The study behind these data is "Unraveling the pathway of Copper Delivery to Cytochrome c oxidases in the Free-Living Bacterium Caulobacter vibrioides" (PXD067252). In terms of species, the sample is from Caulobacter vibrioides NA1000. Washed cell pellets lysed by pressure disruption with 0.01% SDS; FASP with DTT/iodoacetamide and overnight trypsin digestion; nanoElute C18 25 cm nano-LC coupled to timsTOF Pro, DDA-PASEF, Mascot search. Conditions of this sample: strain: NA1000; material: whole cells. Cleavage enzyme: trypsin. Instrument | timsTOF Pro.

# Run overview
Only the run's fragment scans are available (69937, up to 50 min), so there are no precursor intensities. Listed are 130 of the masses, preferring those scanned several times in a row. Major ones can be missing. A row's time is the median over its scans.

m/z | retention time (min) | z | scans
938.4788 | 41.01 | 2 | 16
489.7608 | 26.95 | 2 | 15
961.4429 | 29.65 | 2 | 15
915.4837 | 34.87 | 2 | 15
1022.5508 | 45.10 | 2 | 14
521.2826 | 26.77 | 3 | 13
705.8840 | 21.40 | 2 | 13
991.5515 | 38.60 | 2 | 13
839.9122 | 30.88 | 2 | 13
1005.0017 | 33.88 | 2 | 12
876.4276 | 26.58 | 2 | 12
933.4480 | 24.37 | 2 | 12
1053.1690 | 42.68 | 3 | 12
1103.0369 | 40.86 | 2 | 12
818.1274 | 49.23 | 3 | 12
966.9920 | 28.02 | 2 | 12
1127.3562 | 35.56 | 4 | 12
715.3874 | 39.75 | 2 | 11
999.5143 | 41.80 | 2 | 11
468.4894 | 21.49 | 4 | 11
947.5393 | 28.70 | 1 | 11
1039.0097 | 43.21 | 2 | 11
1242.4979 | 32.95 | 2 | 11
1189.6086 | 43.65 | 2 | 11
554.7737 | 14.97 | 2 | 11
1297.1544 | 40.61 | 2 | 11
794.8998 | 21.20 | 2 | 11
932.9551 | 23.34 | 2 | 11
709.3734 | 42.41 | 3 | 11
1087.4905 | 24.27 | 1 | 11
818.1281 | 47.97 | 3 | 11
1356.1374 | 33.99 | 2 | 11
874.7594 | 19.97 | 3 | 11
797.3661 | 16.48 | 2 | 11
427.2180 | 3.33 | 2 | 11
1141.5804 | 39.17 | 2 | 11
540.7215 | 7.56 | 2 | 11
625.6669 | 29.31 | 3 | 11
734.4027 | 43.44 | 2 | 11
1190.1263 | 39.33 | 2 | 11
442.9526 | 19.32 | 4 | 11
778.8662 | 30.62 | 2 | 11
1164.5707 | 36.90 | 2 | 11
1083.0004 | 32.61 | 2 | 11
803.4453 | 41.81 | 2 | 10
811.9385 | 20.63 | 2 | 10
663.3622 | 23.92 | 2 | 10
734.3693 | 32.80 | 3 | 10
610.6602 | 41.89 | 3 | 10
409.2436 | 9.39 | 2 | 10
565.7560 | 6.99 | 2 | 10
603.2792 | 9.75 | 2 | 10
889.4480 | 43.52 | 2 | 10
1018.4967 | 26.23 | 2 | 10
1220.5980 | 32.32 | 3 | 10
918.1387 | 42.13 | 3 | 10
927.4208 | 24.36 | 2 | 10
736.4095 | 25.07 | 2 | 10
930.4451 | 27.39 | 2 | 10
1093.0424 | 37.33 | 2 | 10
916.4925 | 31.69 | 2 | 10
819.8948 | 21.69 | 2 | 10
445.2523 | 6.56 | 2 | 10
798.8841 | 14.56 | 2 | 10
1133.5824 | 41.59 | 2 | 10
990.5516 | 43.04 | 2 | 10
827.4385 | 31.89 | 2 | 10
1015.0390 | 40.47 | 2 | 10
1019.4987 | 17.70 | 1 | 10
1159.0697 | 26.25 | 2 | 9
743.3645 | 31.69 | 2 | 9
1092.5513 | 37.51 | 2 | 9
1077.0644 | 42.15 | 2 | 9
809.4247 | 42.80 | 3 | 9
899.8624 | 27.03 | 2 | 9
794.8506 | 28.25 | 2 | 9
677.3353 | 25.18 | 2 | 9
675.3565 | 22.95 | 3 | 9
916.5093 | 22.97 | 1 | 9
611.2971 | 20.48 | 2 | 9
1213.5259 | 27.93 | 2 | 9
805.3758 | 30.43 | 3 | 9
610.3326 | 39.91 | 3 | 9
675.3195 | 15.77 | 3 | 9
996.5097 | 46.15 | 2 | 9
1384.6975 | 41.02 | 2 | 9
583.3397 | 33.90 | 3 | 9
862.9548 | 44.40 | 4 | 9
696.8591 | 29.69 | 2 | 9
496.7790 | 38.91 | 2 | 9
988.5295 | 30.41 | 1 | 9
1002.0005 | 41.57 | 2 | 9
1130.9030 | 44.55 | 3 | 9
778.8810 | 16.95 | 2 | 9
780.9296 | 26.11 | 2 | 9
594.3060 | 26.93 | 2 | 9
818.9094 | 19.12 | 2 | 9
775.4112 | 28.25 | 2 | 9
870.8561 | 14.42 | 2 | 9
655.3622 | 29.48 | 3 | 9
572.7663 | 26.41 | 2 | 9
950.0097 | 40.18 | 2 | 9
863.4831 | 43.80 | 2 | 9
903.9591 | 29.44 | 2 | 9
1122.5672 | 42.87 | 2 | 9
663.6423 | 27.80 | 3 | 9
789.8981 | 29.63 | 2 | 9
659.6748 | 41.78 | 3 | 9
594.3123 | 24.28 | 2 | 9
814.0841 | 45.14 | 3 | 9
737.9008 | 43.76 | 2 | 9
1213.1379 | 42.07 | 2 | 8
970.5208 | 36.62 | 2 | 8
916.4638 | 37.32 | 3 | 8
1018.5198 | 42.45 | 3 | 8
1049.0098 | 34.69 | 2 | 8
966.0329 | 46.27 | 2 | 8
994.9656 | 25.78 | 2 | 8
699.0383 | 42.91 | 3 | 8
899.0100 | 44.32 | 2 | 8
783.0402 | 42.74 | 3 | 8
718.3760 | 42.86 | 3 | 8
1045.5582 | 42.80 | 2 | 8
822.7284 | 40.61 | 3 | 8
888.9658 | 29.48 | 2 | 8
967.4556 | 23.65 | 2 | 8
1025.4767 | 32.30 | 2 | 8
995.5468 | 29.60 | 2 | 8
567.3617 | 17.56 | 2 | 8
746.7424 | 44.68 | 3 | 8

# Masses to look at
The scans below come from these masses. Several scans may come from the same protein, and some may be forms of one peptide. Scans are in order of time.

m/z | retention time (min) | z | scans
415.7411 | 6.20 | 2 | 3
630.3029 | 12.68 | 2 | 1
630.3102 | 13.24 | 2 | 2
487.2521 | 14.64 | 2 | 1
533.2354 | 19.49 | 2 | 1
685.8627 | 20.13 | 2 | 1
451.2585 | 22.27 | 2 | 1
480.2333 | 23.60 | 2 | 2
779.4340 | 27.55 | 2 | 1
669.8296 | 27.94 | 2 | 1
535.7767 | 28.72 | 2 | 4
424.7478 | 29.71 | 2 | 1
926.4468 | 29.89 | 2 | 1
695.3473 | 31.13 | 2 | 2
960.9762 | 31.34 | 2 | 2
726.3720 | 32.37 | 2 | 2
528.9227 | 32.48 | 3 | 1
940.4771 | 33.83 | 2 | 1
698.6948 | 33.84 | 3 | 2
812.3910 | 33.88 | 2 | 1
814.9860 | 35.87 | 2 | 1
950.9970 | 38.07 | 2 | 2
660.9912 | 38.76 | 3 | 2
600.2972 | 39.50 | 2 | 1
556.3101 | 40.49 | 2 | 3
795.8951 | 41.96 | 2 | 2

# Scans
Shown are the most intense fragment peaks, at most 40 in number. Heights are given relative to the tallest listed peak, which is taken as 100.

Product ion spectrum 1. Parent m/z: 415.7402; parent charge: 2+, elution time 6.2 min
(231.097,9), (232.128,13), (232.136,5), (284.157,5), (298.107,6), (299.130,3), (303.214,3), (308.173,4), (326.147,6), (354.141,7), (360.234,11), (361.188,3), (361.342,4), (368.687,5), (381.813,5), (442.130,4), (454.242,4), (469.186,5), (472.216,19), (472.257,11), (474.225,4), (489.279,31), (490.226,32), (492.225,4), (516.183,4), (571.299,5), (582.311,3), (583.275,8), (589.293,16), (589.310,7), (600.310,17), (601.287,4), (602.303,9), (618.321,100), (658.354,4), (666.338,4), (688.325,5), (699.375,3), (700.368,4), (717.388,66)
Assigned peaks: y2 = 303.214 | y4 = 489.279 | y5 = 618.321 | y6 = 717.388 | y4-NH3 = 472.257 | y5-H2O = 600.310 | y5-NH3 = 601.287 | y6-H2O = 699.375 | y6-NH3 = 700.368 | int. EADR = 472.216
Potential peptides: {"LVEADRK": "85%"}
Source protein: Uncharacterized protein (CC_1050, Q9A9D8)

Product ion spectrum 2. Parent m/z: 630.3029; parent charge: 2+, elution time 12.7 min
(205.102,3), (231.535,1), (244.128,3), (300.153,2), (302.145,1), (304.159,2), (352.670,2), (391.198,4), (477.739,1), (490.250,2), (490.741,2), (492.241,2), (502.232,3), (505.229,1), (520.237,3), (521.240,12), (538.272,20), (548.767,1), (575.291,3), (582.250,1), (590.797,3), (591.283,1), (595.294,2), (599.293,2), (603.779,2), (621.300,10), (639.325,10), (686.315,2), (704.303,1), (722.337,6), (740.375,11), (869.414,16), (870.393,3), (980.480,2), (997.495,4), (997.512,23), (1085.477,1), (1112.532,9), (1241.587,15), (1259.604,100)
Assigned peaks: y2 = 304.159 | y4 = 538.272 | y5 = 639.325 | y6 = 740.375 | y7 = 869.414 | y8 = 997.512 | y9 = 1112.532 | b3 = 391.198 | b4 = 520.237 | b5 = 621.300 | b6 = 722.337 | b9 = 1085.477 | y4-NH3 = 521.240 | y8-NH3 = 980.480 | y8-H2O++ = 490.250 | y8-NH3++ = 490.741 | b4-H2O = 502.232 | b5-H2O++ = 302.145 | b6-H2O++ = 352.670 | precursor = 1259.604 | int. DK = 244.128
Potential peptides: {"FDKETTPHER": "99%"}
Source protein: OsmC-related redox protein (CCNA_03093, A0A0H3CDX4)

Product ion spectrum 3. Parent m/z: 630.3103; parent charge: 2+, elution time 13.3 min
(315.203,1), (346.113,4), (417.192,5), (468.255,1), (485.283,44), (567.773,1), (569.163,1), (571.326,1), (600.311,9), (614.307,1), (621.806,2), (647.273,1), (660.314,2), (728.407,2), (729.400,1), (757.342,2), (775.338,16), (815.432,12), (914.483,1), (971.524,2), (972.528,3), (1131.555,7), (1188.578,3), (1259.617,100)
Assigned peaks: y5 = 485.283 | y6 = 600.311 | y7 = 728.407 | y8 = 815.432 | y10 = 971.524 | y11 = 1131.555 | y12 = 1188.578 | b4 = 346.113 | b7 = 660.314 | b8 = 775.338 | y5-NH3 = 468.255 | precursor-NH3++ = 621.806 | precursor = 1259.617 | int. VSK = 315.203 | y10 13C = 972.528
Potential peptides: {"AGC(cam)GVSKDPAAAR": "99%"}
Source protein: peptidoglycan lytic exotransglycosylase (CCNA_03856, A0A0H3CDC9)

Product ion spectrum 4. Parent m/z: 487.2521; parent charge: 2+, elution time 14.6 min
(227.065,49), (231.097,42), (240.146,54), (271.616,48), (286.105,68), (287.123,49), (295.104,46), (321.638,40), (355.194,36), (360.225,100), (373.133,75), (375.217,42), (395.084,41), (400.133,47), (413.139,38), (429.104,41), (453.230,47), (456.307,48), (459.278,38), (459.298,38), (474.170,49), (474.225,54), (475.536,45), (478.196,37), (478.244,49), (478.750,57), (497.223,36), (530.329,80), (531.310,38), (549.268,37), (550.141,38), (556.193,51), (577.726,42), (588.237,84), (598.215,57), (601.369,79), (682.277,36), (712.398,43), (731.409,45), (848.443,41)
Assigned peaks: y4 = 360.225 | y5 = 459.298 | y6 = 530.329 | y7 = 601.369 | b3 = 373.133 | y8-H2O = 712.398 | b2-NH3 = 227.065 | precursor-H2O++ = 478.244 | precursor-H2O++ 13C = 478.750
Potential peptides: {"QDEAAVAAAK": "90%"}
Source protein: HTH luxR-type domain-containing protein (CCNA_03016, A0A0H3CC44)

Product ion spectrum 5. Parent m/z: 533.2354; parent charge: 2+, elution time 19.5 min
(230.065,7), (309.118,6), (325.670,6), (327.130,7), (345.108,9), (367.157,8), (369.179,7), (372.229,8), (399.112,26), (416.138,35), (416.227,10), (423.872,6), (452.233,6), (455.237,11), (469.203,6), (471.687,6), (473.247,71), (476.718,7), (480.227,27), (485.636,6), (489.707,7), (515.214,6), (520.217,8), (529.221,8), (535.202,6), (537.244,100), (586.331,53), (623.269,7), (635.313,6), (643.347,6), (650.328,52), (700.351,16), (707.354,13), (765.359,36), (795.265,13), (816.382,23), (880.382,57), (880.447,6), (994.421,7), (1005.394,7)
Assigned peaks: y4 = 480.227 | y5 = 537.244 | y6 = 650.328 | y6++ = 325.670 | y7 = 765.359 | y8 = 880.382 | y9 = 994.421 | b4 = 416.138 | b5 = 529.221 | y4-CH4SO = 416.227 | y5-CH4SO = 473.247 | y5-NH3 = 520.217 | y6-CH4SO = 586.331 | y8-CH4SO = 816.382 | b4-NH3 = 399.112
Potential peptides: {"ANDDLGGTM(ox)R": "99%"}
Source protein: CTP synthase (pyrG, B8GW64)

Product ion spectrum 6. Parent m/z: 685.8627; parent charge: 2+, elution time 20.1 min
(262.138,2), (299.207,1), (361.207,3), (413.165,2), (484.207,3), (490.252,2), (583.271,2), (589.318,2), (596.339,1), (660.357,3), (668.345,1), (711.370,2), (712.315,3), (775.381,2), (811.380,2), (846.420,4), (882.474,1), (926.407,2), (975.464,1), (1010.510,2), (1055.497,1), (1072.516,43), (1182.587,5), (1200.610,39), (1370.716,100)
Assigned peaks: y2 = 262.138 | y3 = 361.207 | b9 = 1010.510 | precursor = 1370.716
Potential peptides: {"KLDAHM(ox)QGLVDK": "60%"}
Source protein: Beta-lactamase family protein (CCNA_01639, A0A0H3C9X4), if the peptide is right

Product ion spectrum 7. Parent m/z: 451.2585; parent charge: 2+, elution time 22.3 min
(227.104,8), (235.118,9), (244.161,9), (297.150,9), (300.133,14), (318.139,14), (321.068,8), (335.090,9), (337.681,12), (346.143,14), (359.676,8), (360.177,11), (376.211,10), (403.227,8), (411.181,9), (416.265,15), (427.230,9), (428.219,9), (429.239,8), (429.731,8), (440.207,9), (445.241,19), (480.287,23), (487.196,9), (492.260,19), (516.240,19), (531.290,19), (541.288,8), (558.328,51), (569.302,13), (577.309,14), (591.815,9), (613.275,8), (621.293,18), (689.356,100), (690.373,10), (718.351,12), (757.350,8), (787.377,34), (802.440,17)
Assigned peaks: y3 = 403.227 | y4 = 531.290 | y6 = 689.356 | y7 = 802.440
Potential peptides: {"VISAQLDR": "95%"}
Source protein: N-acyl-L-amino acid amidohydrolase (CCNA_02900, A0A0H3CBR1)

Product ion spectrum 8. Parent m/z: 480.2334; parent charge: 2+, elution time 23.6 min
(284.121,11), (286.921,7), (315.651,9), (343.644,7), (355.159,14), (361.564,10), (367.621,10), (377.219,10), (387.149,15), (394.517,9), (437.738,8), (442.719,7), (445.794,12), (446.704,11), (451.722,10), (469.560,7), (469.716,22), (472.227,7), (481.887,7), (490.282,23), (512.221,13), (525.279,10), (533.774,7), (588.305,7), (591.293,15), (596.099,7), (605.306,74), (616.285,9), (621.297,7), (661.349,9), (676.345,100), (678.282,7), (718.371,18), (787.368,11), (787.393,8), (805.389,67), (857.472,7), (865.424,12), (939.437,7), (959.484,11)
Assigned peaks: y4 = 490.282 | y5 = 605.306 | y6 = 676.345 | y7 = 805.389 | y8++ = 451.722 | b3 = 284.121 | b4 = 355.159 | y7-H2O = 787.368 | y8-H2O++ = 442.719 | int. EADA = 387.149
Potential peptides: {"GPEADAIMR": "99%"}
Source protein: peptidoglycan lytic exotransglycosylase (CCNA_03856, A0A0H3CDC9)

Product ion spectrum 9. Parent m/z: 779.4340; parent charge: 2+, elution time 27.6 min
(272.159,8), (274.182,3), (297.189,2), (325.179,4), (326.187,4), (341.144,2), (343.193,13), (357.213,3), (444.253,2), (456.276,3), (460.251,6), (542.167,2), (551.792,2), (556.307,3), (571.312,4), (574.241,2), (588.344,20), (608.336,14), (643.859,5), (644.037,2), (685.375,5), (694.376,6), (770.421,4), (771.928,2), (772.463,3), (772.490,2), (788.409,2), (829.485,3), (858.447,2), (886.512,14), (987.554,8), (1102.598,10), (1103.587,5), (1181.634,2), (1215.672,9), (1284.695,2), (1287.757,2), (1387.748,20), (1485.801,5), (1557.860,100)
Assigned peaks: y2 = 274.182 | y4 = 460.251 | y5 = 588.344 | y7 = 772.463 | y8 = 829.485 | y9 = 886.512 | y10 = 987.554 | y11 = 1102.598 | y11++ = 551.792 | y12 = 1215.672 | y12++ = 608.336 | y13++ = 643.859 | y14 = 1387.748 | y14++ = 694.376 | b3 = 272.159 | b4 = 343.193 | b5 = 456.276 | b6 = 571.312 | b14 = 1284.695 | y14-H2O++ = 685.375 | precursor-H2O++ = 770.421 | precursor = 1557.860
Potential peptides: {"AVTALDTGGAIKGEVR": "99%"}
Source protein: peptidoglycan lytic exotransglycosylase (CCNA_03856, A0A0H3CDC9)

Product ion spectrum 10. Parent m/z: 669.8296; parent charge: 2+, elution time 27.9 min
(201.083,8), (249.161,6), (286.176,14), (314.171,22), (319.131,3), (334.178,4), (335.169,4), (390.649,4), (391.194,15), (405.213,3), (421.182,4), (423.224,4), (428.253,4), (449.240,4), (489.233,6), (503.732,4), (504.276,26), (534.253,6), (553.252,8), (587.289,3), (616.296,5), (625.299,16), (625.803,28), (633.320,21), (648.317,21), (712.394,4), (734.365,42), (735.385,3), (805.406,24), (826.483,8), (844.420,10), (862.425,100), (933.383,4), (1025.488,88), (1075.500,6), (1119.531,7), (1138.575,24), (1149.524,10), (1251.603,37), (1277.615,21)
Assigned peaks: y3 = 391.194 | y4 = 504.276 | y5 = 633.320 | y6 = 734.365 | y7 = 805.406 | y8 = 862.425 | y9 = 1025.488 | y10 = 1138.575 | b2 = 201.083 | b3 = 314.171 | b5 = 534.253 | y5-NH3 = 616.296 | y8-H2O = 844.420 | y11-H2O++ = 625.299 | y11-NH3++ = 625.803 | b6-H2O = 587.289 | a3 = 286.176 | int. IYG = 334.178 | int. IYGA = 405.213
Potential peptides: {"AEIYGATEISER": "99%"}
Source protein: CTP synthase (pyrG, B8GW64)

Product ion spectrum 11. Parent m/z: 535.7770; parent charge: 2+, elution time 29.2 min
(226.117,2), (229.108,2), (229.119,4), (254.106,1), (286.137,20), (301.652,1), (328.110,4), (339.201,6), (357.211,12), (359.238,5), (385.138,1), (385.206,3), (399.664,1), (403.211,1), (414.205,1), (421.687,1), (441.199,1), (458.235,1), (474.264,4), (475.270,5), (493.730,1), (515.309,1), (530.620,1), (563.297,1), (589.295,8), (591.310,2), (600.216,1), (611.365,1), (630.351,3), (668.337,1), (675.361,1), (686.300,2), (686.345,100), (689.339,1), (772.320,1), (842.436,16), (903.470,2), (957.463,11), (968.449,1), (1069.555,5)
Assigned peaks: y3 = 359.238 | y4 = 474.264 | y5 = 589.295 | y6 = 686.345 | y8 = 842.436 | y9 = 957.463 | b2 = 229.119 | b3 = 286.137 | b4 = 385.206 | y6-H2O = 668.337 | a4 = 357.211 | int. PDDI = 441.199
Potential peptides: {"IDGVPDDIAR": "99%"}
Source protein: Large ribosomal subunit protein uL16 (rplP, B8H4E1)

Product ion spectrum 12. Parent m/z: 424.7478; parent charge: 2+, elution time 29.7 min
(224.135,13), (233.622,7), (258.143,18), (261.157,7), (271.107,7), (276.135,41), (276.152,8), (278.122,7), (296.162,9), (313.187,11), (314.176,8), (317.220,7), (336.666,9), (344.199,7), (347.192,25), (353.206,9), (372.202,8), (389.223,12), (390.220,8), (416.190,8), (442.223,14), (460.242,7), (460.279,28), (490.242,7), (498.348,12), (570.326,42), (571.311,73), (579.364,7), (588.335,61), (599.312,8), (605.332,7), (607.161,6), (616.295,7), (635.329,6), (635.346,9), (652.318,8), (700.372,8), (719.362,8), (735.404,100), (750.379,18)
Assigned peaks: y2 = 276.152 | y3 = 347.192 | y4 = 460.279 | y5 = 588.335 | y6 = 735.404 | b2 = 261.157 | b3 = 389.223 | y2-H2O = 258.143 | y5-H2O = 570.326 | y5-NH3 = 571.311 | int. FQ = 276.135 | int. QIA = 313.187
Potential peptides: {"LFQIAEK": "99%"}
Source protein: OsmC-related redox protein (CCNA_03093, A0A0H3CDX4)

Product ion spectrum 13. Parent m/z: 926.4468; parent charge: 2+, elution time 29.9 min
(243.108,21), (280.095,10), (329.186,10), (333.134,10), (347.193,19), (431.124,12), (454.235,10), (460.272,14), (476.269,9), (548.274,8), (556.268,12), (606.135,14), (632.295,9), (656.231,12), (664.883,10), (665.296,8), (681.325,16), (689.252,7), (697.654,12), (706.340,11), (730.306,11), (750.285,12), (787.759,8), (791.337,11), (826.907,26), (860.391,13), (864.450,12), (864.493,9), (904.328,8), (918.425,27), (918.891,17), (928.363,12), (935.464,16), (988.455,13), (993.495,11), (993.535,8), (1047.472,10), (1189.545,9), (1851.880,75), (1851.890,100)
Assigned peaks: y3 = 347.193 | y4 = 460.272 | y8 = 864.450 | b8 = 860.391 | b9 = 988.455 | y3-H2O = 329.186 | precursor = 1851.890
Potential peptides: {"EALQDM(ox)GVQGM(ox)TVLEAK": "90%"}
Source protein: Nitrogen regulatory protein P-II (glnB, A0A0H3C8U4)

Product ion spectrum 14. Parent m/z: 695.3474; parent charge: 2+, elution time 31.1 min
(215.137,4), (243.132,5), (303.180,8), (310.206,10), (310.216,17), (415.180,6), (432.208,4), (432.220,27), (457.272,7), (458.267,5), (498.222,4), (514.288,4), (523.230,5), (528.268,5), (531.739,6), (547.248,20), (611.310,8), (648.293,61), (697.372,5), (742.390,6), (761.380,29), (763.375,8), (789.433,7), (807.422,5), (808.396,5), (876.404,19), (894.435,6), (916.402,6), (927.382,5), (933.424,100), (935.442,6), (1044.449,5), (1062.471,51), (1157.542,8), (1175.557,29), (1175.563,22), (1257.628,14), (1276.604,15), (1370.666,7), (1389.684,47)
Assigned peaks: y2 = 303.180 | y3 = 432.220 | y4 = 547.248 | y5 = 648.293 | y6 = 761.380 | y7 = 876.404 | y8 = 933.424 | y9 = 1062.471 | y9++ = 531.739 | y10 = 1175.557 | y11 = 1276.604 | b2 = 215.137 | b4 = 457.272 | b5 = 514.288 | b7 = 742.390 | y8-NH3 = 916.402 | y9-H2O = 1044.449 | y9-NH3++ = 523.230 | y10-H2O = 1157.542 | b3-H2O = 310.216 | b6-H2O = 611.310 | precursor = 1389.684 | int. LE = 243.132 | int. LEGD = 415.180
Potential peptides: {"ITLEGDLTDEQR": "99%"}
Source protein: OsmC-related redox protein (CCNA_03093, A0A0H3CDX4)

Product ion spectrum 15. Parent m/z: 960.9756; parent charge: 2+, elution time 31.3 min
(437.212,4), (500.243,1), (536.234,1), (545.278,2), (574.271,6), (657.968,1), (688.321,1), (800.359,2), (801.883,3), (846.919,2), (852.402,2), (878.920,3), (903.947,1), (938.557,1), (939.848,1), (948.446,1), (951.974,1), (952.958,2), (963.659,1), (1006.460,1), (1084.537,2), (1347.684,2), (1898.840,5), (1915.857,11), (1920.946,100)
Assigned peaks: y12 = 1347.684 | y15++ = 846.919 | b4 = 437.212 | b5 = 574.271 | b7 = 800.359 | b14++ = 801.883 | b15++ = 852.402 | b16-H2O++ = 878.920 | precursor-H2O++ = 951.974 | precursor = 1920.946
Potential peptides: {"DIHAHPELGFQEVETAK": "90%"}
Source protein: N-acyl-L-amino acid amidohydrolase (CCNA_02900, A0A0H3CBR1)

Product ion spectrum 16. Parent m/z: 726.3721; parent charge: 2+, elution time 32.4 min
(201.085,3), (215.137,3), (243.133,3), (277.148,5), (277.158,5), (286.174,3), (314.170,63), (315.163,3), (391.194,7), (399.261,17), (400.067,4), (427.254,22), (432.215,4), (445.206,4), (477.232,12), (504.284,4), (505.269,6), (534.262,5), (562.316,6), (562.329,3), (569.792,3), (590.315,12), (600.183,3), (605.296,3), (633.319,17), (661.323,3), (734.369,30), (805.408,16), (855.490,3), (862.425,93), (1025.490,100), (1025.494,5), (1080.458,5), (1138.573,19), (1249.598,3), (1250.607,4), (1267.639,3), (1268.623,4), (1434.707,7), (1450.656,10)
Relative to scan 10, the neutral mass is about 113.09 Da heavier. Recurring here: that scan's y3, y4, y5, y6, y7, y8, y9 and y10. Shifted by that mass: that scan's b2 to 314.170 (b3 here), b3 to 427.254 (b4 here).
Assigned peaks: y3 = 391.194 | y4 = 504.284 | y5 = 633.319 | y6 = 734.369 | y7 = 805.408 | y8 = 862.425 | y9 = 1025.490 | y10 = 1138.573 | y10++ = 569.792 | b3 = 314.170 | b4 = 427.254 | b5 = 590.315 | y11-H2O = 1249.598 | y11-NH3 = 1250.607 | y12-NH3++ = 661.323 | a3 = 286.174 | a4 = 399.261 | int. AE = 201.085 | int. EI-CO = 215.137 | int. EI = 243.133 | int. AEIY = 477.232
Potential peptides: {"IAEIYGATEISER": "99%"}
Source protein: CTP synthase (pyrG, B8GW64)

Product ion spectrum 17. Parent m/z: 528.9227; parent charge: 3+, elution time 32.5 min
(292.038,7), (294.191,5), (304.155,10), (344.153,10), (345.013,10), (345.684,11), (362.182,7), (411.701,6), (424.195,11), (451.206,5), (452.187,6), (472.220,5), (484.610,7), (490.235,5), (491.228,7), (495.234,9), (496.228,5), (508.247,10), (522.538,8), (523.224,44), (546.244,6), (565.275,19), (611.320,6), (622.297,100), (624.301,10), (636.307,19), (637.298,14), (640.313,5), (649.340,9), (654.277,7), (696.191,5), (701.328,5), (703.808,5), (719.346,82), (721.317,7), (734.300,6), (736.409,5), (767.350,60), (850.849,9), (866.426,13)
Assigned peaks: y4 = 508.247 | y5 = 565.275 | y6 = 622.297 | y7 = 719.346 | b4 = 452.187 | b5 = 523.224 | b6 = 636.307 | b7 = 767.350 | b8 = 866.426 | y3-NH3 = 344.153 | y4-H2O = 490.235 | y4-NH3 = 491.228 | y7-H2O = 701.328 | a4 = 424.195 | a5 = 495.234
Potential peptides: {"ENAHAIMVPGGFGER": "99%"}
Source protein: CTP synthase (pyrG, B8GW64)

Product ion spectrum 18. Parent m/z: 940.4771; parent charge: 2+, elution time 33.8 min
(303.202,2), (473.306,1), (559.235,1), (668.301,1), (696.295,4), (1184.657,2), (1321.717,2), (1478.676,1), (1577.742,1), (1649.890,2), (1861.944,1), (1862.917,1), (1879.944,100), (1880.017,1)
Assigned peaks: y3 = 303.202 | y5 = 473.306 | y12 = 1184.657 | y13 = 1321.717 | y16 = 1649.890 | b5 = 559.235 | b6 = 696.295 | b14 = 1478.676 | b15 = 1577.742 | a6 = 668.301 | precursor = 1879.944
Potential peptides: {"DDTVQHPDGEVTIAVVGK": "90%"}
Source protein: CTP synthase (pyrG, B8GW64)

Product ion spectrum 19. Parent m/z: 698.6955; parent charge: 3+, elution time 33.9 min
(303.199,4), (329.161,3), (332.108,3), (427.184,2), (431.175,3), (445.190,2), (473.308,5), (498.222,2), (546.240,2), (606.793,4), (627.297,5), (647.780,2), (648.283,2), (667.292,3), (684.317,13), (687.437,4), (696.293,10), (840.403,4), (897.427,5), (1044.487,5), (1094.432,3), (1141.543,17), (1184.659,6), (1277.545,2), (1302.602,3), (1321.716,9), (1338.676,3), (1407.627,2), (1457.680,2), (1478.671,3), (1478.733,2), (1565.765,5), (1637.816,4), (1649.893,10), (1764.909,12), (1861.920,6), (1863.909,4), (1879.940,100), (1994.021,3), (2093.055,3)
Relative to scan 18, this peptide measures about 214.13 Da heavier. Shared peaks include scan 18's y3, y5, y12, y13 and y16.
Assigned peaks: y3 = 303.199 | y5 = 473.308 | y7 = 687.437 | y12 = 1184.659 | y13 = 1321.716 | y16 = 1649.893 | y17 = 1764.909 | y18 = 1879.940 | b4 = 445.190 | b5 = 546.240 | b13 = 1407.627 | y18-H2O = 1861.920 | b4-H2O = 427.184 | b6-H2O = 627.297 | int. DDT = 332.108 | int. DDTV = 431.175 | int. PDGEV = 498.222
Potential peptides: {"TIDDTVQHPDGEVTIAVVGK": "90%"}
Source protein: CTP synthase (pyrG, B8GW64)

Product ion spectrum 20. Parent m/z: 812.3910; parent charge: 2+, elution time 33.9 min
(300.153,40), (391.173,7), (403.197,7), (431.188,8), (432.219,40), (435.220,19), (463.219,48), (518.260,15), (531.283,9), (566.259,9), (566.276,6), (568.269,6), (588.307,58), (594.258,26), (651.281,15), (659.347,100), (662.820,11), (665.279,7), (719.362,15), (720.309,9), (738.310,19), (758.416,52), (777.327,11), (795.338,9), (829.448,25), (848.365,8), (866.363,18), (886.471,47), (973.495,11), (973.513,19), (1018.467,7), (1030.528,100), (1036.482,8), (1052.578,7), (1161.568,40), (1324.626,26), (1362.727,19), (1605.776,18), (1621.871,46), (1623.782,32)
Assigned peaks: y4 = 432.219 | y5 = 531.283 | y6 = 588.307 | y7 = 659.347 | y8 = 758.416 | y9 = 829.448 | y10 = 886.471 | y11 = 973.513 | y12 = 1030.528 | y13 = 1161.568 | y14 = 1324.626 | y14++ = 662.820 | y15++ = 719.362 | b3 = 300.153 | b4 = 463.219 | b5 = 594.258 | b6 = 651.281 | b7 = 738.310 | b8 = 795.338 | b9 = 866.363 | b11 = 1036.482 | y10-NH3++ = 435.220 | b7-H2O = 720.309 | b8-H2O = 777.327 | b9-H2O = 848.365 | b11-H2O = 1018.467 | precursor = 1623.782
Potential peptides: {"ADLYMGSGAVAGVEAGR": "99%"}
Source protein: peptidoglycan lytic exotransglycosylase (CCNA_03856, A0A0H3CDC9)

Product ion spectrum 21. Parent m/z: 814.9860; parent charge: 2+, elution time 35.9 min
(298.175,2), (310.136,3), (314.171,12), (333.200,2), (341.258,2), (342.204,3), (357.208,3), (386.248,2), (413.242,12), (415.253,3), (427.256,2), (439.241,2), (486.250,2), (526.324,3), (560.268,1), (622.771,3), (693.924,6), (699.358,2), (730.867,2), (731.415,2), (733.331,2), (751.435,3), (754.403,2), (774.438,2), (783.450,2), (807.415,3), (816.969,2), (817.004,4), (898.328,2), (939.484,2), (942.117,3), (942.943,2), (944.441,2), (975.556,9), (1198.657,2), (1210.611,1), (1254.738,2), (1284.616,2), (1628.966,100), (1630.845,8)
Assigned peaks: y8 = 975.556 | y12++ = 693.924 | b3 = 314.171 | b4 = 413.242 | b5 = 526.324 | b11 = 1254.738 | y3-H2O = 357.208 | precursor = 1628.966 | int. VIK = 341.258
Potential peptides: {"IEAVIKPFKLDEVK": "90%"}
Source protein: Nitrogen regulatory protein P-II (glnB, A0A0H3C8U4)

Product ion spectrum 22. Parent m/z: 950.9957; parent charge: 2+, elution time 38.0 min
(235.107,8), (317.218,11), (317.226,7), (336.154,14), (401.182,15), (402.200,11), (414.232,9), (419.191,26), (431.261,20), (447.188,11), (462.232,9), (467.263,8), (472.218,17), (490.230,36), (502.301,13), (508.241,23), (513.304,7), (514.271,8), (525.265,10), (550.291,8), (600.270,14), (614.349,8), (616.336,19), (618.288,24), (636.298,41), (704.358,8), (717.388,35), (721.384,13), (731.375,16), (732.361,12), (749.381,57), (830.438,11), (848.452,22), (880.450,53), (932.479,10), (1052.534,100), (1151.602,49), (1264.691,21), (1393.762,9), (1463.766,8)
Assigned peaks: no ion series assigned
Potential peptides: unknown
A peptide near this m/z would explain some peaks: AYTTAQLVTAYTNANLGK (2+, m/z 950.49): b2 = 235.107 | y3 = 317.218 | b3 = 336.154 | y4 = 431.261 | y5 = 502.301 | b5 = 508.241 | b6 = 636.298 | y7 = 717.388 | b7 = 749.381 | b8 = 848.452 | y8 = 880.450 | y10 = 1052.534 | y11 = 1151.602 | y12 = 1264.691

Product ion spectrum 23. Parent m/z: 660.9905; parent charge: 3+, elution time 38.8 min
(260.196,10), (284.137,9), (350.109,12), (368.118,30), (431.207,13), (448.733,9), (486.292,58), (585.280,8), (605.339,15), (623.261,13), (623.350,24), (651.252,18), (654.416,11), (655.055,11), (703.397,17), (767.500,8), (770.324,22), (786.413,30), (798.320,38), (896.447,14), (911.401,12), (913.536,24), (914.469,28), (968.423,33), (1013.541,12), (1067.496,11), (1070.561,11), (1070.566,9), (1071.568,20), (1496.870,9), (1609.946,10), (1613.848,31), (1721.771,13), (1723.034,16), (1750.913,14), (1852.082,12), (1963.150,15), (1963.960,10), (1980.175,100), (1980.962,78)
Assigned peaks: y2 = 260.196 | y4 = 486.292 | y5 = 623.350 | y6 = 786.413 | y7 = 914.469 | y8 = 1013.541 | y9 = 1070.561 | y13 = 1613.848 | y14 = 1750.913 | b3 = 368.118 | b5 = 651.252 | b6 = 798.320 | b7 = 911.401 | b8 = 968.423 | b9 = 1067.496 | b14 = 1721.771 | y5-H2O = 605.339 | y7-H2O++ = 448.733 | b3-H2O = 350.109 | a5 = 623.261 | a6 = 770.324 | precursor = 1980.962 | int. PW = 284.137 | int. PWF = 431.207
Potential peptides: {"DDHPWFIGVQYHPELK": "99%"}
Source protein: CTP synthase (pyrG, B8GW64)
Looks chimeric with: KELLGIIGDKPITAAELAK (3+, m/z 660.73): b6 = 654.416 | y7 = 703.397 | b7 = 767.500 | y9 = 913.536 | y15 = 1496.870 | y16 = 1609.946 | y17 = 1723.034 | y18 = 1852.082

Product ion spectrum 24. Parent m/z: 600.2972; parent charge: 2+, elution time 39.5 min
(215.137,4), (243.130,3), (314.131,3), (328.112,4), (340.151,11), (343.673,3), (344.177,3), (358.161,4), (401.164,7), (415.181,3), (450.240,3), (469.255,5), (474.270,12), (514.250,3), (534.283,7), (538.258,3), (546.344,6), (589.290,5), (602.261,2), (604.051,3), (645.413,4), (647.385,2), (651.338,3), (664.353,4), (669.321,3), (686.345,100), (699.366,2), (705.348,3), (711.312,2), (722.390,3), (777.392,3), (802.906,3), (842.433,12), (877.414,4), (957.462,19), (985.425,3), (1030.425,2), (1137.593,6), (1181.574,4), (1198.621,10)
Compared with scan 11, this peptide measures about 129.04 Da heavier. Shared peaks include scan 11's y4, y5, y6, y8 and y9. Moved by the same mass: that scan's b2 to 358.161 (b3 here), b3 to 415.181 (b4 here), b4 to 514.250 (b5 here).
Assigned peaks: y4 = 474.270 | y5 = 589.290 | y6 = 686.345 | y6++ = 343.673 | y8 = 842.433 | y9 = 957.462 | b2 = 243.130 | b3 = 358.161 | b4 = 415.181 | b5 = 514.250 | y6-NH3 = 669.321 | b3-H2O = 340.151 | a2 = 215.137 | int. PDD = 328.112
Potential peptides: {"EIDGVPDDIAR": "99%"}
Source protein: Large ribosomal subunit protein uL16 (rplP, B8H4E1)

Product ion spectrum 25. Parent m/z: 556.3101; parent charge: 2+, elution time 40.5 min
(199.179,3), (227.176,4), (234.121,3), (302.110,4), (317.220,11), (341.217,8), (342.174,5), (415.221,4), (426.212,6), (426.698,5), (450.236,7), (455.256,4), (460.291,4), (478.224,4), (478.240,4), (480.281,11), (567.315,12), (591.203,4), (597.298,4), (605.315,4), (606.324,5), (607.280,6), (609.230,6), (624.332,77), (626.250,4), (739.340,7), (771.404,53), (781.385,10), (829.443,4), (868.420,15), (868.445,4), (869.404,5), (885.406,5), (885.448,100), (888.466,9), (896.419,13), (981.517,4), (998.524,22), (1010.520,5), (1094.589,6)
Assigned peaks: y3 = 317.220 | y4 = 480.281 | y5 = 567.315 | y6 = 624.332 | y7 = 771.404 | y8 = 885.448 | y9 = 998.524 | b2 = 227.176 | b3 = 341.217 | y6-H2O = 606.324 | y8-NH3 = 868.420 | a2 = 199.179
Potential peptides: {"LLNFGSYGLK": "99%"}
Source protein: Large ribosomal subunit protein uL16 (rplP, B8H4E1)

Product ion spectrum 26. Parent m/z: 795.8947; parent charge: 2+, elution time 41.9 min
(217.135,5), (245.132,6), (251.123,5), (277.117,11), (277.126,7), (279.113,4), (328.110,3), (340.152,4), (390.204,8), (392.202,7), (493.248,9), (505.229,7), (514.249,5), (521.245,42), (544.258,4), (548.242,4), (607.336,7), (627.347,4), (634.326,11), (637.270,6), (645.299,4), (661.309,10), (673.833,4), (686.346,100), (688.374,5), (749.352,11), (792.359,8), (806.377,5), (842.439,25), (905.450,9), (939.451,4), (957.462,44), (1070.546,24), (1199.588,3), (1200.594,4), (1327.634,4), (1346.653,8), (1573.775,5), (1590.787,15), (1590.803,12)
Relative to scan 24, this peptide measures about 391.19 Da heavier. Recurring here: that scan's y6, y8 and y9. Moved by the same mass: scan 24's b2 to 634.326 (b5 here), b3 to 749.352 (b6 here), b4 to 806.377 (b7 here), b5 to 905.450 (b8 here).
Assigned peaks: y6 = 686.346 | y8 = 842.439 | y9 = 957.462 | y10 = 1070.546 | y11 = 1199.588 | y12 = 1346.653 | y12++ = 673.833 | b2 = 245.132 | b3 = 392.202 | b4 = 521.245 | b5 = 634.326 | b6 = 749.352 | b7 = 806.377 | b8 = 905.450 | y9-H2O = 939.451 | b12-H2O = 1327.634 | a2 = 217.135 | a4 = 493.248 | precursor = 1590.787 | int. FE = 277.117 | int. FEI = 390.204 | int. FEID = 505.229 | y11 13C = 1200.594
Potential peptides: {"IMFEIDGVPDDIAR": "99%"}
Source protein: Large ribosomal subunit protein uL16 (rplP, B8H4E1)

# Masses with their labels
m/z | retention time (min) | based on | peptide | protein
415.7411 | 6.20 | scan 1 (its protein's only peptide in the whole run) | LVEADRK | Uncharacterized protein (Q9A9D8) (rests on one peptide)
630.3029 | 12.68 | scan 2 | FDKETTPHER | OsmC-related redox protein (A0A0H3CDX4)
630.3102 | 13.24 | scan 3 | AGC(cam)GVSKDPAAAR | peptidoglycan lytic exotransglycosylase (A0A0H3CDC9)
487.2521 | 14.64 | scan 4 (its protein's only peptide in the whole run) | QDEAAVAAAK | HTH luxR-type domain-containing protein (A0A0H3CC44) (rests on one peptide)
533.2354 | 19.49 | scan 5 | ANDDLGGTM(ox)R | pyrG
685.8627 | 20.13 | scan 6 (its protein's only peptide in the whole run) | KLDAHM(ox)QGLVDK (uncertain) | Beta-lactamase family protein (A0A0H3C9X4), if the peptide is right (rests on one peptide)
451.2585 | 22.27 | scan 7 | VISAQLDR | N-acyl-L-amino acid amidohydrolase (A0A0H3CBR1)
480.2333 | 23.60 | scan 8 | GPEADAIMR | peptidoglycan lytic exotransglycosylase (A0A0H3CDC9)
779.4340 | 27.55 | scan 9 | AVTALDTGGAIKGEVR | peptidoglycan lytic exotransglycosylase (A0A0H3CDC9)
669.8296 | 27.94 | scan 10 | AEIYGATEISER | pyrG
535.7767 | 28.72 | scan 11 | IDGVPDDIAR | rplP
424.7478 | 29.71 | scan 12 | LFQIAEK | OsmC-related redox protein (A0A0H3CDX4)
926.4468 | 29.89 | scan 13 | EALQDM(ox)GVQGM(ox)TVLEAK | glnB
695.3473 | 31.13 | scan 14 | ITLEGDLTDEQR | OsmC-related redox protein (A0A0H3CDX4)
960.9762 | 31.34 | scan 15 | DIHAHPELGFQEVETAK | N-acyl-L-amino acid amidohydrolase (A0A0H3CBR1)
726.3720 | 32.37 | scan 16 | IAEIYGATEISER | pyrG
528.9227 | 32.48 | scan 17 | ENAHAIMVPGGFGER | pyrG
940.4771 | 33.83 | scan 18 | DDTVQHPDGEVTIAVVGK | pyrG
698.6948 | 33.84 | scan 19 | TIDDTVQHPDGEVTIAVVGK | pyrG
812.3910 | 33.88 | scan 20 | ADLYMGSGAVAGVEAGR | peptidoglycan lytic exotransglycosylase (A0A0H3CDC9)
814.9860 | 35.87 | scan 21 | IEAVIKPFKLDEVK | glnB
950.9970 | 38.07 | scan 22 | unknown | -
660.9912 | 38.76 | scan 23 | DDHPWFIGVQYHPELK | pyrG
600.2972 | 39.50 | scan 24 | EIDGVPDDIAR | rplP
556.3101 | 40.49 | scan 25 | LLNFGSYGLK | rplP
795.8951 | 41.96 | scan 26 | IMFEIDGVPDDIAR | rplP

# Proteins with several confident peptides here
- Scans 2, 12 and 14: 3 peptides of OsmC-related redox protein (CCNA_03093, A0A0H3CDX4). These scans cover residues 86-95, 100-111 and 114-120 of its 140 residues.
- Scans 3, 8, 9 and 20: 4 peptides of peptidoglycan lytic exotransglycosylase (CCNA_03856, A0A0H3CDC9). These scans cover residues 84-96, 277-285 and 349-381 of its 395 residues.
- Scans 5, 10, 16, 17, 18, 19 and 23: 7 peptides of CTP synthase (pyrG, B8GW64). These scans cover residues 284-303, 351-365, 438-447, 461-473 and 511-526 of its 550 residues.
- Scans 7 and 15: 2 peptides of N-acyl-L-amino acid amidohydrolase (CCNA_02900, A0A0H3CBR1). These scans cover residues 31-38 and 49-65 of its 437 residues.
- Scans 11, 24, 25 and 26: 4 peptides of Large ribosomal subunit protein uL16 (rplP, B8H4E1). These scans cover residues 26-35 and 102-115 of its 143 residues.
- Scans 13 and 21: 2 peptides of Nitrogen regulatory protein P-II (glnB, A0A0H3C8U4). These scans cover residues 4-34 of its 112 residues.